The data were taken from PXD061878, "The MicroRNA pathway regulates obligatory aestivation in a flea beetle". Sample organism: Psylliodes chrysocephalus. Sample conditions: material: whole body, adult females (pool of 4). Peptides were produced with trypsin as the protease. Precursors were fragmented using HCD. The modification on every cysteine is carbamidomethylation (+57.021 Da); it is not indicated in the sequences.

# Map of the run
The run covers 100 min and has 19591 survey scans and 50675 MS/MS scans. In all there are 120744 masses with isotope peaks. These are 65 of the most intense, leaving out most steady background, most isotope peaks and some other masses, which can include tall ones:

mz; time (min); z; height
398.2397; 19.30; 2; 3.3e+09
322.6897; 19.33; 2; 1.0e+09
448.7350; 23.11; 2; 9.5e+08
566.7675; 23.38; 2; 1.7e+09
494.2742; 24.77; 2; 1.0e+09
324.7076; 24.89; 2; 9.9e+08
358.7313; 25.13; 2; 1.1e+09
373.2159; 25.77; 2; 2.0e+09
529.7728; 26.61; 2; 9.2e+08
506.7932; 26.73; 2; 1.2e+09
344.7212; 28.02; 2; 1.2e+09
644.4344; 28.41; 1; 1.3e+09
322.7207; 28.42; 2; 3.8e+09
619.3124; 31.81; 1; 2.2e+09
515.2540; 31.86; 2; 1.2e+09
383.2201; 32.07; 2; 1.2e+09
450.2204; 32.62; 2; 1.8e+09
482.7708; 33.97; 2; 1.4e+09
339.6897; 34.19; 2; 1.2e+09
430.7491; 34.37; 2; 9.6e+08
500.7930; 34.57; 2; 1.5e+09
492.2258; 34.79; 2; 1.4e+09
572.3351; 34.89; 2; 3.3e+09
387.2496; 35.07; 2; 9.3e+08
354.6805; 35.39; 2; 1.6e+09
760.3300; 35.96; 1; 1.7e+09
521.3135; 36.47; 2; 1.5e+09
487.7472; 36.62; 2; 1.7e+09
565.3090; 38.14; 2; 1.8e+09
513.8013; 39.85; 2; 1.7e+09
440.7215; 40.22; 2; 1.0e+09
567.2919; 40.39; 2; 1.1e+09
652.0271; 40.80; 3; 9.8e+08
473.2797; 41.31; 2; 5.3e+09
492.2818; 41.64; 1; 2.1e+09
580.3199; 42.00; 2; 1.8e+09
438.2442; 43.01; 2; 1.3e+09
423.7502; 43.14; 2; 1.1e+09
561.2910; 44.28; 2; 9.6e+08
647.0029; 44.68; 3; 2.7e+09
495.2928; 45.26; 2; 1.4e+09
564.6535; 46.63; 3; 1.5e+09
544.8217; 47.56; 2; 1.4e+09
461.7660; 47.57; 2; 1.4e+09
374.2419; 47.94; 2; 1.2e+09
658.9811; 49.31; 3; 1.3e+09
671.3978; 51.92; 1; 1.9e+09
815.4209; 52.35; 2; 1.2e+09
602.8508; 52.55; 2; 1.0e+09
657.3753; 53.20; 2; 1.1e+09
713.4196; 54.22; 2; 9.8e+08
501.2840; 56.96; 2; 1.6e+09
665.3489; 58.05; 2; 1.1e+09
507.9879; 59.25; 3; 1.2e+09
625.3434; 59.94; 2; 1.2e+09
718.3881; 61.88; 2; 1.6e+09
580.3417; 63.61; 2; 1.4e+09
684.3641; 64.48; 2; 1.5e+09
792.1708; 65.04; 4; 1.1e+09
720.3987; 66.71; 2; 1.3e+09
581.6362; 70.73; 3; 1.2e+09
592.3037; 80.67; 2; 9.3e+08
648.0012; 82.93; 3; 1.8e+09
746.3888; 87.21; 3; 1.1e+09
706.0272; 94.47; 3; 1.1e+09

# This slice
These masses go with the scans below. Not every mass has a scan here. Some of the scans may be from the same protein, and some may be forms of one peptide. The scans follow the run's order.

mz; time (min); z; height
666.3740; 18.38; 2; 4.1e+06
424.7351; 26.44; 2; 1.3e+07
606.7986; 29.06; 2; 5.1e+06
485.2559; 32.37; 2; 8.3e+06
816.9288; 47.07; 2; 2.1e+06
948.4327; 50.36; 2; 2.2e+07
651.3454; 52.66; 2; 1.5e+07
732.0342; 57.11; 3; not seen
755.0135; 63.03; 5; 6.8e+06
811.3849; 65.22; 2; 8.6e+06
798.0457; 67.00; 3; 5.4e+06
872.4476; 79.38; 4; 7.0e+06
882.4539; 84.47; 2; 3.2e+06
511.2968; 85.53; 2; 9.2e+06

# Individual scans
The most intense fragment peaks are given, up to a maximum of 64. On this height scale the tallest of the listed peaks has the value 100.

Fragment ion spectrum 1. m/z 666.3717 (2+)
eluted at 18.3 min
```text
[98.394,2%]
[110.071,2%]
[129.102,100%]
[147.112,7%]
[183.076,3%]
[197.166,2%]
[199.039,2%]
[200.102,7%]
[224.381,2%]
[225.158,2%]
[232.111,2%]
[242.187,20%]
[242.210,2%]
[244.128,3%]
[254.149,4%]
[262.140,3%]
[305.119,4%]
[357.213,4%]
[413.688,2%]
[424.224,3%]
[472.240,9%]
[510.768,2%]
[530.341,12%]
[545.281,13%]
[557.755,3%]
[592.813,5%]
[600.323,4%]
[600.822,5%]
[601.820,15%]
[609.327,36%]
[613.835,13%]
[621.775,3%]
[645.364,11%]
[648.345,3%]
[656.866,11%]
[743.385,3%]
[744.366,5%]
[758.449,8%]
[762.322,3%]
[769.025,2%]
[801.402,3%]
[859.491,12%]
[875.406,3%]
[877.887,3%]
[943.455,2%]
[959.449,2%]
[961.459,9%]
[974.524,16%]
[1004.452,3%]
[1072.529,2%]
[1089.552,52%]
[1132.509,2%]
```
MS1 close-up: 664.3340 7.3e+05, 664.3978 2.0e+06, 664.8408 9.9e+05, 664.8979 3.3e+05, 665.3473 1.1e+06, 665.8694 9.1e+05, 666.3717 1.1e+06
Assignments: none made
Candidate peptides: no peptide assigned

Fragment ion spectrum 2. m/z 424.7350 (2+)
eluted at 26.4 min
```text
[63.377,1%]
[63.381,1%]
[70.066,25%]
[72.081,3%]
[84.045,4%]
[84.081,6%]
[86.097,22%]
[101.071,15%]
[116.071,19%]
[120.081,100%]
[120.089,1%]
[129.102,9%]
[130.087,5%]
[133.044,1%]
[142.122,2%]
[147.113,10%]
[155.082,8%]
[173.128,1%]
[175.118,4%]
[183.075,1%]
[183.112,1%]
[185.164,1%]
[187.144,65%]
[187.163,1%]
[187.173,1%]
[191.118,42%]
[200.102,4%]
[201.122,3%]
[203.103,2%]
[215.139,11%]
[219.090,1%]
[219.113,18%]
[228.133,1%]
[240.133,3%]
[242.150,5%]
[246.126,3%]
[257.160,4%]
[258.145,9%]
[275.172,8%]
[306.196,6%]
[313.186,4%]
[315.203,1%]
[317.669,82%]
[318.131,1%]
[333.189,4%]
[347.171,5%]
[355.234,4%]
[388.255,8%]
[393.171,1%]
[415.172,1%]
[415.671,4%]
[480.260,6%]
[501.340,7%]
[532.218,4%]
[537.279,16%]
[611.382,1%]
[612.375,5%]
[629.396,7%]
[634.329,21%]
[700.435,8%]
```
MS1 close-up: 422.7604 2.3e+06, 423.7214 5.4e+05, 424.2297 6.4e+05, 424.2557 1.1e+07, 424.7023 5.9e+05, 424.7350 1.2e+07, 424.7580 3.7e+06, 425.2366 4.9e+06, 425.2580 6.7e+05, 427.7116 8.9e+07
Assignments:
175.118  y1+ +R
333.189  y3+ +SA
480.260  y4+ +F
537.279  y5+ +G
634.329  y6+ +P
317.669  y6++
215.139  b2+ +TI
187.144  a2+
155.082  internal PG
70.066  P immonium
86.097  L/I immonium
120.081  F immonium
Candidate peptides:
#1 TIPGFSAR, 0.98
Likely also present: FAQLLQK, charge 2, m/z 424.26; its peaks: y1+ 147.113, b2+ 219.113, y2+ 275.172, b3+ 347.171, y3+ 388.255, y4+ 501.340, y5+ 629.396, y6+ 700.435

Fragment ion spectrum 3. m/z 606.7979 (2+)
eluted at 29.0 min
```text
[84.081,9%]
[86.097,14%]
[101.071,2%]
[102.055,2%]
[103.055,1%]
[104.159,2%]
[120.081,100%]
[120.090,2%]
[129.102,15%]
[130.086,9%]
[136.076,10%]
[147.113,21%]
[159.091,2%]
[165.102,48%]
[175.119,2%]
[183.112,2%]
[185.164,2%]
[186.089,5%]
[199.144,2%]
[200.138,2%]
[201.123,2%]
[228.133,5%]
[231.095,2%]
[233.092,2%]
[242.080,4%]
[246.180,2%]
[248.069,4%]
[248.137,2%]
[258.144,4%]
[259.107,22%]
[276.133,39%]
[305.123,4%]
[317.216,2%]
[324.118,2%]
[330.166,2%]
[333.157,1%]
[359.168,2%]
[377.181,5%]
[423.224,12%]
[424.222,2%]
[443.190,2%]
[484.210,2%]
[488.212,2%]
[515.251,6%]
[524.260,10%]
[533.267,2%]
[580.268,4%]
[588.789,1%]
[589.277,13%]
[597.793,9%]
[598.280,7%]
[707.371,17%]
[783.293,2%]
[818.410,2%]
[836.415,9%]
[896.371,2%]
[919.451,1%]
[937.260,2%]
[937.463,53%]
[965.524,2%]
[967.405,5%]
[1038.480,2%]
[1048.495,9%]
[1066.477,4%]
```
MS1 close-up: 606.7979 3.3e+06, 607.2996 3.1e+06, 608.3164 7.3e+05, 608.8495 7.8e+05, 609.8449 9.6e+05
Assignments:
147.113  y1+ +K
423.224  y3+ +FE
707.371  y6+ +VGQ
836.415  y7+ +E
937.463  y8+ +T
533.267  y9++ +Q
276.133  b2+ +FQ
377.181  b3+ +T
1066.477  b9+
129.102  y1-H2O+
130.086  y1-NH3+
258.144  y2-H2O+
818.410  y7-H2O+
919.451  y8-H2O+
1048.495  y9-NH3+
524.260  y9-H2O++
259.107  b2-NH3+
359.168  b3-H2O+
488.212  b4-H2O+
248.137  a2+
597.793  p-H2O++
598.280  p-NH3++
186.089  internal GQ
330.166  internal TEV
333.157  internal GQF
84.081  K-NH3 immonium
101.071  Q immonium
102.055  E immonium
120.081  F immonium
Candidate peptides:
#1 FQTEVGQFEK, 0.99

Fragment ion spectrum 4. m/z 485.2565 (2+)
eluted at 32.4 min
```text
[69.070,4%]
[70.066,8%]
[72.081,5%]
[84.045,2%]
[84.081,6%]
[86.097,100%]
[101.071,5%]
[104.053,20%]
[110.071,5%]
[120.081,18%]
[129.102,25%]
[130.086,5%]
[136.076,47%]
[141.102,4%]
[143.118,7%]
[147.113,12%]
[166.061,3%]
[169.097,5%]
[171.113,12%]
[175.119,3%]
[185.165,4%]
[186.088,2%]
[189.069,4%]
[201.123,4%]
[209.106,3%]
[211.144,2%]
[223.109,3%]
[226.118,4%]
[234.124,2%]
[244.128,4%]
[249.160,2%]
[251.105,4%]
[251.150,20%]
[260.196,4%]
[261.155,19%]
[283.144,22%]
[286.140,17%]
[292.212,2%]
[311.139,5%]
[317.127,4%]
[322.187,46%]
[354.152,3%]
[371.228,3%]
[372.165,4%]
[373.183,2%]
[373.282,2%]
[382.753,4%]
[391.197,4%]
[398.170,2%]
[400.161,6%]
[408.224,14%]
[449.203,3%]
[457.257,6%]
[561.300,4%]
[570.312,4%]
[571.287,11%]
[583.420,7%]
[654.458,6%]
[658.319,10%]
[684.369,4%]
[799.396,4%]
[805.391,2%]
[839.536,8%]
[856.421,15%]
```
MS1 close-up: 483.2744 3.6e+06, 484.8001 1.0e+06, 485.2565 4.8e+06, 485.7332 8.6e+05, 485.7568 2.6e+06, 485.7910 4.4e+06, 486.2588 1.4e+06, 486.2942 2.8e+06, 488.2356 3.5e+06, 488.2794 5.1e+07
Assignments:
147.113  y1+ +K
261.155  y2+ +N
684.369  y5+ +FYL
286.140  b3+ +DIG
129.102  y1-H2O+
130.086  y1-NH3+
244.128  y2-NH3+
805.391  b7-H2O+
201.123  a2+
391.197  internal YLN
84.081  K-NH3 immonium
86.097  L/I immonium
120.081  F immonium
136.076  Y immonium
Candidate peptides:
#1 DIGFYLNK, 0.20
#2 LGFGSFVDK, 0.15
More than one sequence is compatible with the scan.
Likely also present: MGQAPIILK, charge 2, m/z 485.79; its peaks: b2+ 189.069, y2+ 260.196, b3+ 317.127, y3+ 373.282, y5+ 583.420, y6+ 654.458, y8+ 839.536

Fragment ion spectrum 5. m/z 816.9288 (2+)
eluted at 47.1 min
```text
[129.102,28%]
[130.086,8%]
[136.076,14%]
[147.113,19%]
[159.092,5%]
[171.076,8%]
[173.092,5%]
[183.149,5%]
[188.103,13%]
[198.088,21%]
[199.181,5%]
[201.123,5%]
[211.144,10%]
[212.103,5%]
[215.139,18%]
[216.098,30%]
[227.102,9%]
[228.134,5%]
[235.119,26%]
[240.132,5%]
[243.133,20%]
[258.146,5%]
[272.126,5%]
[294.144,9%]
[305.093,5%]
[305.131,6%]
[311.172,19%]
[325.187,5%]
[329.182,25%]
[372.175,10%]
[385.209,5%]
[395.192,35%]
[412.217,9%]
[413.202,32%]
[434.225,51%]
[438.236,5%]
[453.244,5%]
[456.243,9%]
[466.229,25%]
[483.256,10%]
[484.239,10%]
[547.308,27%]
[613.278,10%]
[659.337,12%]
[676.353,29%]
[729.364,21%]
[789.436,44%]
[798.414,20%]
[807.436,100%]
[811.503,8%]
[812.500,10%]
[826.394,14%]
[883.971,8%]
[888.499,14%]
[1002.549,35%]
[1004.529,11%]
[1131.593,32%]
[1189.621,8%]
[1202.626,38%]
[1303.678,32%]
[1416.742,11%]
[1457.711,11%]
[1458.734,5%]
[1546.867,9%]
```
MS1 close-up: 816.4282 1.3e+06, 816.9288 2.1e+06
Assignments:
147.113  y1+ +K
434.225  y4+ +GTE
547.308  y5+ +I
676.353  y6+ +E
789.436  y7+ +I
888.499  y8+ +V
1002.549  y9+ +N
1131.593  y10+ +E
1202.626  y11+ +A
1303.678  y12+ +T
216.098  b2+ +QS
329.182  b3+ +L
129.102  y1-H2O+
130.086  y1-NH3+
258.146  y2-H2O+
198.088  b2-H2O+
311.172  b3-H2O+
412.217  b4-H2O+
413.202  b4-NH3+
483.256  b5-H2O+
484.239  b5-NH3+
613.278  b6-NH3+
826.394  b8-NH3+
188.103  a2+
173.092  internal TA
201.123  internal SL
215.139  internal LT
243.133  internal IE
456.243  internal ENVI
Candidate peptides:
#1 QSLTAENVIEIGTEK at M+1, 0.99

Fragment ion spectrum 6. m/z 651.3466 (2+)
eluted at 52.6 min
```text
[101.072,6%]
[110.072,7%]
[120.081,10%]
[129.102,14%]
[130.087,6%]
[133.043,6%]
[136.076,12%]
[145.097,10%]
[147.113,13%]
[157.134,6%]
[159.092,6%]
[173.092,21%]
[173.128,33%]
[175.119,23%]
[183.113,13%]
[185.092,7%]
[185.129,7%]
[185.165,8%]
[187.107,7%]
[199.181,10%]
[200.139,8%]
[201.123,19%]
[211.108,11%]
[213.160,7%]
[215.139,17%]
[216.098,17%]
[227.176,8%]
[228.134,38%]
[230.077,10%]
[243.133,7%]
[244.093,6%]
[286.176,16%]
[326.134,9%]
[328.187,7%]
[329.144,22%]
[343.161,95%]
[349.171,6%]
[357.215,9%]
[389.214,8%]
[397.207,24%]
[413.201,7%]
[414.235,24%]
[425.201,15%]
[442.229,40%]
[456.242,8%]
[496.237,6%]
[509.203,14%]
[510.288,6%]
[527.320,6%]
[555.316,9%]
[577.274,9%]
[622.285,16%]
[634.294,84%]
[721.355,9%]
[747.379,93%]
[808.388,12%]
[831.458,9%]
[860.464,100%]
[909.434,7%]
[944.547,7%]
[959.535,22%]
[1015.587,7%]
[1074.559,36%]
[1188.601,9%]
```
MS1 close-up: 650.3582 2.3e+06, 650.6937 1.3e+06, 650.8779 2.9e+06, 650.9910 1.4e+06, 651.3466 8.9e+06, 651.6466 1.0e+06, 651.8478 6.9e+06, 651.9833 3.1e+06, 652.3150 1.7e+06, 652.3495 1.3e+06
Assignments:
175.119  y1+ +R
577.274  y4+ +SWE
634.294  y5+ +G
747.379  y6+ +L
860.464  y7+ +I
959.535  y8+ +V
1074.559  y9+ +D
1188.601  y10+ +N
228.134  b2+ +LN
343.161  b3+ +D
442.229  b4+ +V
555.316  b5+ +I
211.108  b2-NH3+
326.134  b3-NH3+
425.201  b4-NH3+
200.139  a2+
414.235  a4+
527.320  a5+
185.165  internal VI-CO
199.181  internal IL-CO
213.160  internal VI
227.176  internal IL
230.077  internal ND
328.187  internal DVI
329.144  internal NDV
159.092  W immonium
Candidate peptides:
#1 LNDVILGSWER, 0.99
Likely also present: SLPSVETLGCTSVICSDK, charge 3, m/z 651.65; its peaks: y1+ 147.113, b2+ 201.123, y3+ 349.171, y4+ 509.203, y5+ 622.285, y6+ 721.355, y7+ 808.388, y8+ 909.434

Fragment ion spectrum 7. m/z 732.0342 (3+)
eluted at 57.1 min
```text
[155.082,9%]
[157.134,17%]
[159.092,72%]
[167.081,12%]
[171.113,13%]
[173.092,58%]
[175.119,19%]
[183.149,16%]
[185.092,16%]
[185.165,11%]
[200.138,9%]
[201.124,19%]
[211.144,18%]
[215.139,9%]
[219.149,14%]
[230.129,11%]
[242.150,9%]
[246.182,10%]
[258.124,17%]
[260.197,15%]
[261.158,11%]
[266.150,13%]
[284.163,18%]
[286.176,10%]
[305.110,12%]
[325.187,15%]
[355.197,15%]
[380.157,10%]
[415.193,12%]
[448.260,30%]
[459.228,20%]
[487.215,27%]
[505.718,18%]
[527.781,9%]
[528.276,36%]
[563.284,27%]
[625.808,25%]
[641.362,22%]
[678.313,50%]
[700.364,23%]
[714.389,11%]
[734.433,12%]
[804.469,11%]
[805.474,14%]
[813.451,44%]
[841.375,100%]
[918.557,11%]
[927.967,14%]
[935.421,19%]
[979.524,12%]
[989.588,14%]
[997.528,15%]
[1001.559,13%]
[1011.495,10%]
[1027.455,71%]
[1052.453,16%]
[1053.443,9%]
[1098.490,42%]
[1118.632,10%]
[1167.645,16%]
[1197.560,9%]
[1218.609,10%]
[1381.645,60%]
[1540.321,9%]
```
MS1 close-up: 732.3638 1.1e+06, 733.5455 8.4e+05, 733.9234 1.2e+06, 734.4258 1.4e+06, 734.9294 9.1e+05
Assignments:
260.197  y2+ +IK
448.260  y4+ +GM
563.284  y5+ +D
678.313  y6+ +D
841.375  y7+ +Y
1027.455  y8+ +W
1098.490  y9+ +A
1197.560  y10+ +V
1381.645  y12+ +PS
1011.495  y18++
173.092  b2+ +TA
286.176  b3+ +L
700.364  b7+
813.451  b8+ +I
997.528  b10+ +PS
1167.645  b12+ +VA
505.718  y8-NH3++
155.082  b2-H2O+
325.187  b4-H2O+
979.524  b10-H2O+
167.081  internal PS-H2O
171.113  internal LG
183.149  internal IP-CO
185.092  internal PS
211.144  internal IP
230.129  internal AW-CO
242.150  internal ALG
258.124  internal AW
266.150  internal PSV-H2O
284.163  internal PSV
355.197  internal PSVA
415.193  internal GDNK
159.092  W immonium
Candidate peptides:
#1 TALGDNKIPSVAWYDDGMIK, 0.99

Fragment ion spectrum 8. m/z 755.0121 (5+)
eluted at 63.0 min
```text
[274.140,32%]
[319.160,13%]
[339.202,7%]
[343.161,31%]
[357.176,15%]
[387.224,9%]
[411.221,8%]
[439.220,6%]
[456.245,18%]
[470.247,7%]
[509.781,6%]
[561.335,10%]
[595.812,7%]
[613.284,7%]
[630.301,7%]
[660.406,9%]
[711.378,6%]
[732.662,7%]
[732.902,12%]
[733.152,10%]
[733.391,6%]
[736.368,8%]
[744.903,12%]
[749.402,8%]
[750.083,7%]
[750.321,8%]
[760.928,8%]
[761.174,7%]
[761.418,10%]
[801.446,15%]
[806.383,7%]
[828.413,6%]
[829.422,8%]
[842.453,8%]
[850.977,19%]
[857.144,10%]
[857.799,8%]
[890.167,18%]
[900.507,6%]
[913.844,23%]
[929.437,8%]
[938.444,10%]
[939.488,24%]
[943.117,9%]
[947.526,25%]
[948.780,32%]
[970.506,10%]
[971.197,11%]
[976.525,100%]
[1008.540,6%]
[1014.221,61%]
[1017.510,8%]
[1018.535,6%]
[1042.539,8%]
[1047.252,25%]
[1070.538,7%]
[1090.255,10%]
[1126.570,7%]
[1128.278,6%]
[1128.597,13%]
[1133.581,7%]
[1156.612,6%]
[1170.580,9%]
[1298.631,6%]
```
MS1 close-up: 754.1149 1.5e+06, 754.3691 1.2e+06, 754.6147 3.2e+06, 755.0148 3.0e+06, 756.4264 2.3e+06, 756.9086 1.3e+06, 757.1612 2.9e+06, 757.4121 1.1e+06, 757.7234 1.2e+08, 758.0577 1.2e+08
Assignments:
561.335  y5+
660.406  y6+ +V
1018.535  y9+ +DKD
509.781  y9++
1133.581  y10+ +D
744.903  y13++ +LNK
801.446  y14++ +I
850.977  y15++ +V
900.507  y16++ +V
1156.612  y22++
857.144  y24+++ +TR
890.167  y25+++ +V
913.844  y26+++ +A
947.526  y27+++ +T
976.525  y28+++ +S
1014.221  y29+++ +I
1047.252  y30+++ +V
1090.255  y31+++ +E
1128.278  y32+++ +N
274.140  b3+ +SSV
387.224  b4+ +I
630.301  b6+ +NE
842.453  b8+ +VI
613.284  b6-NH3+
711.378  b7-H2O+
343.161  internal NEV
357.176  internal INE
456.245  internal VINE
Candidate peptides:
#1 SSVINEVISTAVTRPDGATAVVILNKDDKDVSVTVR at M+2, 0.95

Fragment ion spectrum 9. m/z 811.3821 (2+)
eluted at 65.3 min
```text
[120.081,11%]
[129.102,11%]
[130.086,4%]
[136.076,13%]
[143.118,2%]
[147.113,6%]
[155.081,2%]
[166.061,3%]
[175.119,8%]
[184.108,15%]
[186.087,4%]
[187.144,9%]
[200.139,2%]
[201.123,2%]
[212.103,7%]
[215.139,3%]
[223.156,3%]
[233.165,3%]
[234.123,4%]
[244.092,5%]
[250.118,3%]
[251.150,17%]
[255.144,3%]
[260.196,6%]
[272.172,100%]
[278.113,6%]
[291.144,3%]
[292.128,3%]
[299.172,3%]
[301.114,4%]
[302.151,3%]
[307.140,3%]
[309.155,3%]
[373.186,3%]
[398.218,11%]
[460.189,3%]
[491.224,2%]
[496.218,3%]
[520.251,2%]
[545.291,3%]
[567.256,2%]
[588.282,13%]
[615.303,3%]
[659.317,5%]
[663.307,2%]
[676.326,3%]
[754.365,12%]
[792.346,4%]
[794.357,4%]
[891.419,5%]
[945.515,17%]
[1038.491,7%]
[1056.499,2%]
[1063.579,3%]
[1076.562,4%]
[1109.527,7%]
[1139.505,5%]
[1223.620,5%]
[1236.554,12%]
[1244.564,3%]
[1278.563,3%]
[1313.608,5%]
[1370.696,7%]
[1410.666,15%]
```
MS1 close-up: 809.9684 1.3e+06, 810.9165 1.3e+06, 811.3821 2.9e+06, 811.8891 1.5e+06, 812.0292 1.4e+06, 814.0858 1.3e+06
Assignments:
175.119  y1+ +R
272.172  y2+ +P
663.307  y5+ +FED
792.346  y6+ +E
891.419  y7+ +V
1038.491  y8+ +F
1109.527  y9+ +A
1313.608  y11+ +GF
1410.666  y12+ +P
754.365  y13++ +P
212.103  b2+ +NP
309.155  b3+ +P
255.144  y2-NH3+
291.144  b3-H2O+
292.128  b3-NH3+
496.218  b5-NH3+
567.256  b6-NH3+
184.108  a2+
155.081  internal PG
302.151  internal PGF
373.186  internal PGFA
520.251  internal PGFAF
120.081  F immonium
Candidate peptides:
#1 NPPGFAFVEFEDPR, 0.90

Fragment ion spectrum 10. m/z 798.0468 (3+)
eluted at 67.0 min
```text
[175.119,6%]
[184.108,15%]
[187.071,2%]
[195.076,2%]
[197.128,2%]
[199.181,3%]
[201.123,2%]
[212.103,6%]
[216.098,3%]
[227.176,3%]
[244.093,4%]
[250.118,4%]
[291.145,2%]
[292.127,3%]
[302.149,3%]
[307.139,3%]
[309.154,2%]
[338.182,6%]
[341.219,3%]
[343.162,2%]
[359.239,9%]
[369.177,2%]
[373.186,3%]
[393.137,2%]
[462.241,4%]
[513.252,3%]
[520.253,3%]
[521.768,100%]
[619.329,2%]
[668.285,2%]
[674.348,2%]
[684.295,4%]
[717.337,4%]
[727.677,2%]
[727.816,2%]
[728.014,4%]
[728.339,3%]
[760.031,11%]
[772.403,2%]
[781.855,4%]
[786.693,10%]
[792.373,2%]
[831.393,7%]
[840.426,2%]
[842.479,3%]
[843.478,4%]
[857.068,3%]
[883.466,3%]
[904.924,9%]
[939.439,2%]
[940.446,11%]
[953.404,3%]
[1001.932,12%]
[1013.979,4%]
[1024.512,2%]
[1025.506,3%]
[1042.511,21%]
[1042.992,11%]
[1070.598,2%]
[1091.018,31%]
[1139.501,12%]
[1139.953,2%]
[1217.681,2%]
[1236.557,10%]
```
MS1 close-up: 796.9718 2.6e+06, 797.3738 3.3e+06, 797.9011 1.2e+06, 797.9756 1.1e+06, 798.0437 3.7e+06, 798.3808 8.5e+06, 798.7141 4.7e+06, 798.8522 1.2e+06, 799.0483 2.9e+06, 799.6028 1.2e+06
Against scan 9, this peptide measures about 770.37 Da heavier. The peaks in common include that scan's b2+, b3+ and y1+.
Assignments:
175.119  y1+ +R
359.239  y3+ +AI
674.348  y6+ +AED
521.768  y9++ +PRD
717.337  y12++ +FED
781.855  y13++ +E
831.393  y14++ +V
904.924  y15++ +F
940.446  y16++ +A
1013.979  y17++ +F
1091.018  y19++ +PG
727.677  y19+++
760.031  y20+++ +P
212.103  b2+ +NP
309.154  b3+ +P
1024.512  y9-H2O+
1025.506  y9-NH3+
195.076  b2-NH3+
291.145  b3-H2O+
292.127  b3-NH3+
184.108  a2+
792.373  p-NH3+++
187.071  internal DA
302.149  internal PGF
373.186  internal PGFA
520.253  internal PGFAF
684.295  internal PRDAED
728.014  y19+++ iso1
Candidate peptides:
#1 NPPGFAFVEFEDPRDAEDAIR, 0.99

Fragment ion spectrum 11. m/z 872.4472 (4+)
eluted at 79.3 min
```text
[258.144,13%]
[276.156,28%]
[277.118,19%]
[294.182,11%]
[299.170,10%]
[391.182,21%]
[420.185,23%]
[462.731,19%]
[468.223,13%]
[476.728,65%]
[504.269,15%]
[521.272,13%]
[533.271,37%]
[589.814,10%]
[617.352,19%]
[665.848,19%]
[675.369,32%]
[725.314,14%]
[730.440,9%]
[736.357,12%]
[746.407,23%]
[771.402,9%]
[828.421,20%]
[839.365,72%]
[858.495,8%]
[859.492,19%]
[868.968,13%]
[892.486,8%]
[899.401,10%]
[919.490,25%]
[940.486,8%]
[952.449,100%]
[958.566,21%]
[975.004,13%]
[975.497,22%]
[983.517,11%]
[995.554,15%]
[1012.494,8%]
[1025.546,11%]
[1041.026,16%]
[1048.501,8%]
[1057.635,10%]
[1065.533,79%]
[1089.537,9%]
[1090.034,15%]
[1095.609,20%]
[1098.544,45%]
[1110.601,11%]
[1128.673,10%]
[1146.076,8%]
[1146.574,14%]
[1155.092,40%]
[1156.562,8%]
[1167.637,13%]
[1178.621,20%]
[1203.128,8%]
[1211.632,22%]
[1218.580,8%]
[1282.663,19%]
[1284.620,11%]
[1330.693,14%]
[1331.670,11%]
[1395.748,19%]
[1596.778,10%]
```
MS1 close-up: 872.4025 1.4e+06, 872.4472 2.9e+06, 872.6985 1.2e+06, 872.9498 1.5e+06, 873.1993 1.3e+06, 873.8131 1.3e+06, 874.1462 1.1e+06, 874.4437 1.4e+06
Assignments:
276.156  y2+ +EK
391.182  y3+ +D
504.269  y4+ +L
617.352  y5+ +L
730.440  y6+ +I
858.495  y7+ +Q
995.554  y8+ +H
1167.637  y10+ +TA
1282.663  y11+ +D
1395.748  y12+ +L
868.968  y15++ +NNL
919.490  y16++ +T
983.517  y17++ +Q
1041.026  y18++ +D
1098.544  y19++ +D
1155.092  y20++ +L
1211.632  y21++ +I
725.314  b7+
839.365  b8+ +N
420.185  b8++
952.449  b9+ +L
476.728  b9++
1065.533  b10+ +L
533.271  b10++
1178.621  b11+ +I
589.814  b11++
258.144  y2-H2O+
746.407  y13-NH3++
975.004  y17-NH3++
1089.537  y19-H2O++
1090.034  y19-NH3++
1146.076  y20-H2O++
1146.574  y20-NH3++
1203.128  y21-NH3++
1048.501  b10-NH3+
975.497  y17-NH3++ iso1
Candidate peptides:
#1 NSAHSDINLLILDDQTNNLLDTAHQILLDEK, 0.99

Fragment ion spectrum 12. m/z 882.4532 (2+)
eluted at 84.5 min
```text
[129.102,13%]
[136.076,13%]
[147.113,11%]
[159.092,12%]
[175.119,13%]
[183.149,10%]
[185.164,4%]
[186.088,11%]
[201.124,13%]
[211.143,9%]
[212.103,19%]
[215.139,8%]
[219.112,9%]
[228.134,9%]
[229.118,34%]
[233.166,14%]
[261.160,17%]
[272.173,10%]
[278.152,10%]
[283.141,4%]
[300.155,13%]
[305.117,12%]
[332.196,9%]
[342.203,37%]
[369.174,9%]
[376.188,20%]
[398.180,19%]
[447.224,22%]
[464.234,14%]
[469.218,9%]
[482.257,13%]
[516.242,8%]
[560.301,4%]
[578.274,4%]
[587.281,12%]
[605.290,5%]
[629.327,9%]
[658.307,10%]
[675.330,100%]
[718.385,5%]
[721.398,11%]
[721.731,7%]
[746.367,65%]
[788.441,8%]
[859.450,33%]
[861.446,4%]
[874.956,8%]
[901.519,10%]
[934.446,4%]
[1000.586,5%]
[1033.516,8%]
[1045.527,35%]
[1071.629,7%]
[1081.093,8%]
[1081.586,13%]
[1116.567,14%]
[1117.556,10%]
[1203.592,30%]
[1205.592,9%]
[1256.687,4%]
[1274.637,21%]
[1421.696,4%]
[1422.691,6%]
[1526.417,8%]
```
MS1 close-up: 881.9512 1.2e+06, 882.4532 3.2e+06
Assignments:
147.113  y1+ +K
278.152  y2+ +M
464.234  y3+ +W
578.274  y4+ +N
675.330  y5+ +P
746.367  y6+ +A
859.450  y7+ +I
1045.527  y8+ +W
1116.567  y9+ +A
1203.592  y10+ +S
1274.637  y11+ +A
1421.696  y12+ +F
229.118  b2+ +LD
342.203  b3+ +L
560.301  b5+ +FA
718.385  b7+ +SA
129.102  y1-H2O+
658.307  y5-NH3+
629.327  b6-H2O+
201.124  a2+
212.103  internal PN
219.112  internal FA
233.166  internal LF-CO
261.160  internal LF
283.141  internal APN
332.196  internal LFA
376.188  internal DLF
398.180  internal PNW
447.224  internal DLFA
469.218  internal APNW
159.092  W immonium
1422.691  y12+ iso1
Candidate peptides:
#1 LDLFASAWIAPNWMK at M+1, 0.99

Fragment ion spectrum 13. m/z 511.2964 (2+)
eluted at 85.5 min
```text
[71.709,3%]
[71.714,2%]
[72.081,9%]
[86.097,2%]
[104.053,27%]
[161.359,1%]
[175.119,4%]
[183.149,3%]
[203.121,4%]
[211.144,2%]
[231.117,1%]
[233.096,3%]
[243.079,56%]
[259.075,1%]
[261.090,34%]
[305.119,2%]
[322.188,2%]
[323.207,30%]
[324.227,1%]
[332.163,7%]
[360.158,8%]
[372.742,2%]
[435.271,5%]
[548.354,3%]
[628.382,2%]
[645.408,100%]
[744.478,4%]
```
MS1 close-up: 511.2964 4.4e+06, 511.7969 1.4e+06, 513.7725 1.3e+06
Assignments: none made
Candidate peptides: unknown

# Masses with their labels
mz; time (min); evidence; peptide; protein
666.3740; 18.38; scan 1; not assigned; -
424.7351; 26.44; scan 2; TIPGFSAR; Glucosylceramidase (A0A9P0CJM0)
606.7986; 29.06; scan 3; FQTEVGQFEK; Glucosylceramidase (A0A9P0CJM0)
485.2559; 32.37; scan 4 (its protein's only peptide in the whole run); DIGFYLNK (only a guess); Uncharacterized protein (A0A9P0CRI2), if the peptide is right (rests on one peptide)
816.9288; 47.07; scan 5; QSLTAENVIEIGTEK at M+1; Glucosylceramidase (A0A9P0CJM0)
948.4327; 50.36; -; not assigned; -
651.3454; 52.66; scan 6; LNDVILGSWER; Glucosylceramidase (A0A9P0CJM0)
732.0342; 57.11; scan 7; TALGDNKIPSVAWYDDGMIK; Glucosylceramidase (A0A9P0CJM0)
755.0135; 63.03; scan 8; SSVINEVISTAVTRPDGATAVVILNKDDKDVSVTVR at M+2; Glucosylceramidase (A0A9P0CJM0)
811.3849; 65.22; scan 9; NPPGFAFVEFEDPR; RRM domain-containing protein (A0A9P0G7V9)
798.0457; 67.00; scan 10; NPPGFAFVEFEDPRDAEDAIR; a variant or close relative of RRM domain-containing protein (A0A9P0G7V9)
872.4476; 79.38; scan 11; NSAHSDINLLILDDQTNNLLDTAHQILLDEK; Glucosylceramidase (A0A9P0CJM0)
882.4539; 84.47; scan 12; LDLFASAWIAPNWMK at M+1; Glucosylceramidase (A0A9P0CJM0)
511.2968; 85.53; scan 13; not assigned; -

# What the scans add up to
- Scans 2, 3, 5, 6, 7, 8, 11 and 12: 8 peptides of Glucosylceramidase (PSYICH_LOCUS5374, A0A9P0CJM0). These scans cover residues 72-96, 197-219, 260-279, 291-321, 367-377 and 454-489 of its 511 residues.
- Scans 9 and 10: 2 peptides of RRM domain-containing protein (PSYICH_LOCUS326, A0A9P0G7V9) or of its close relatives.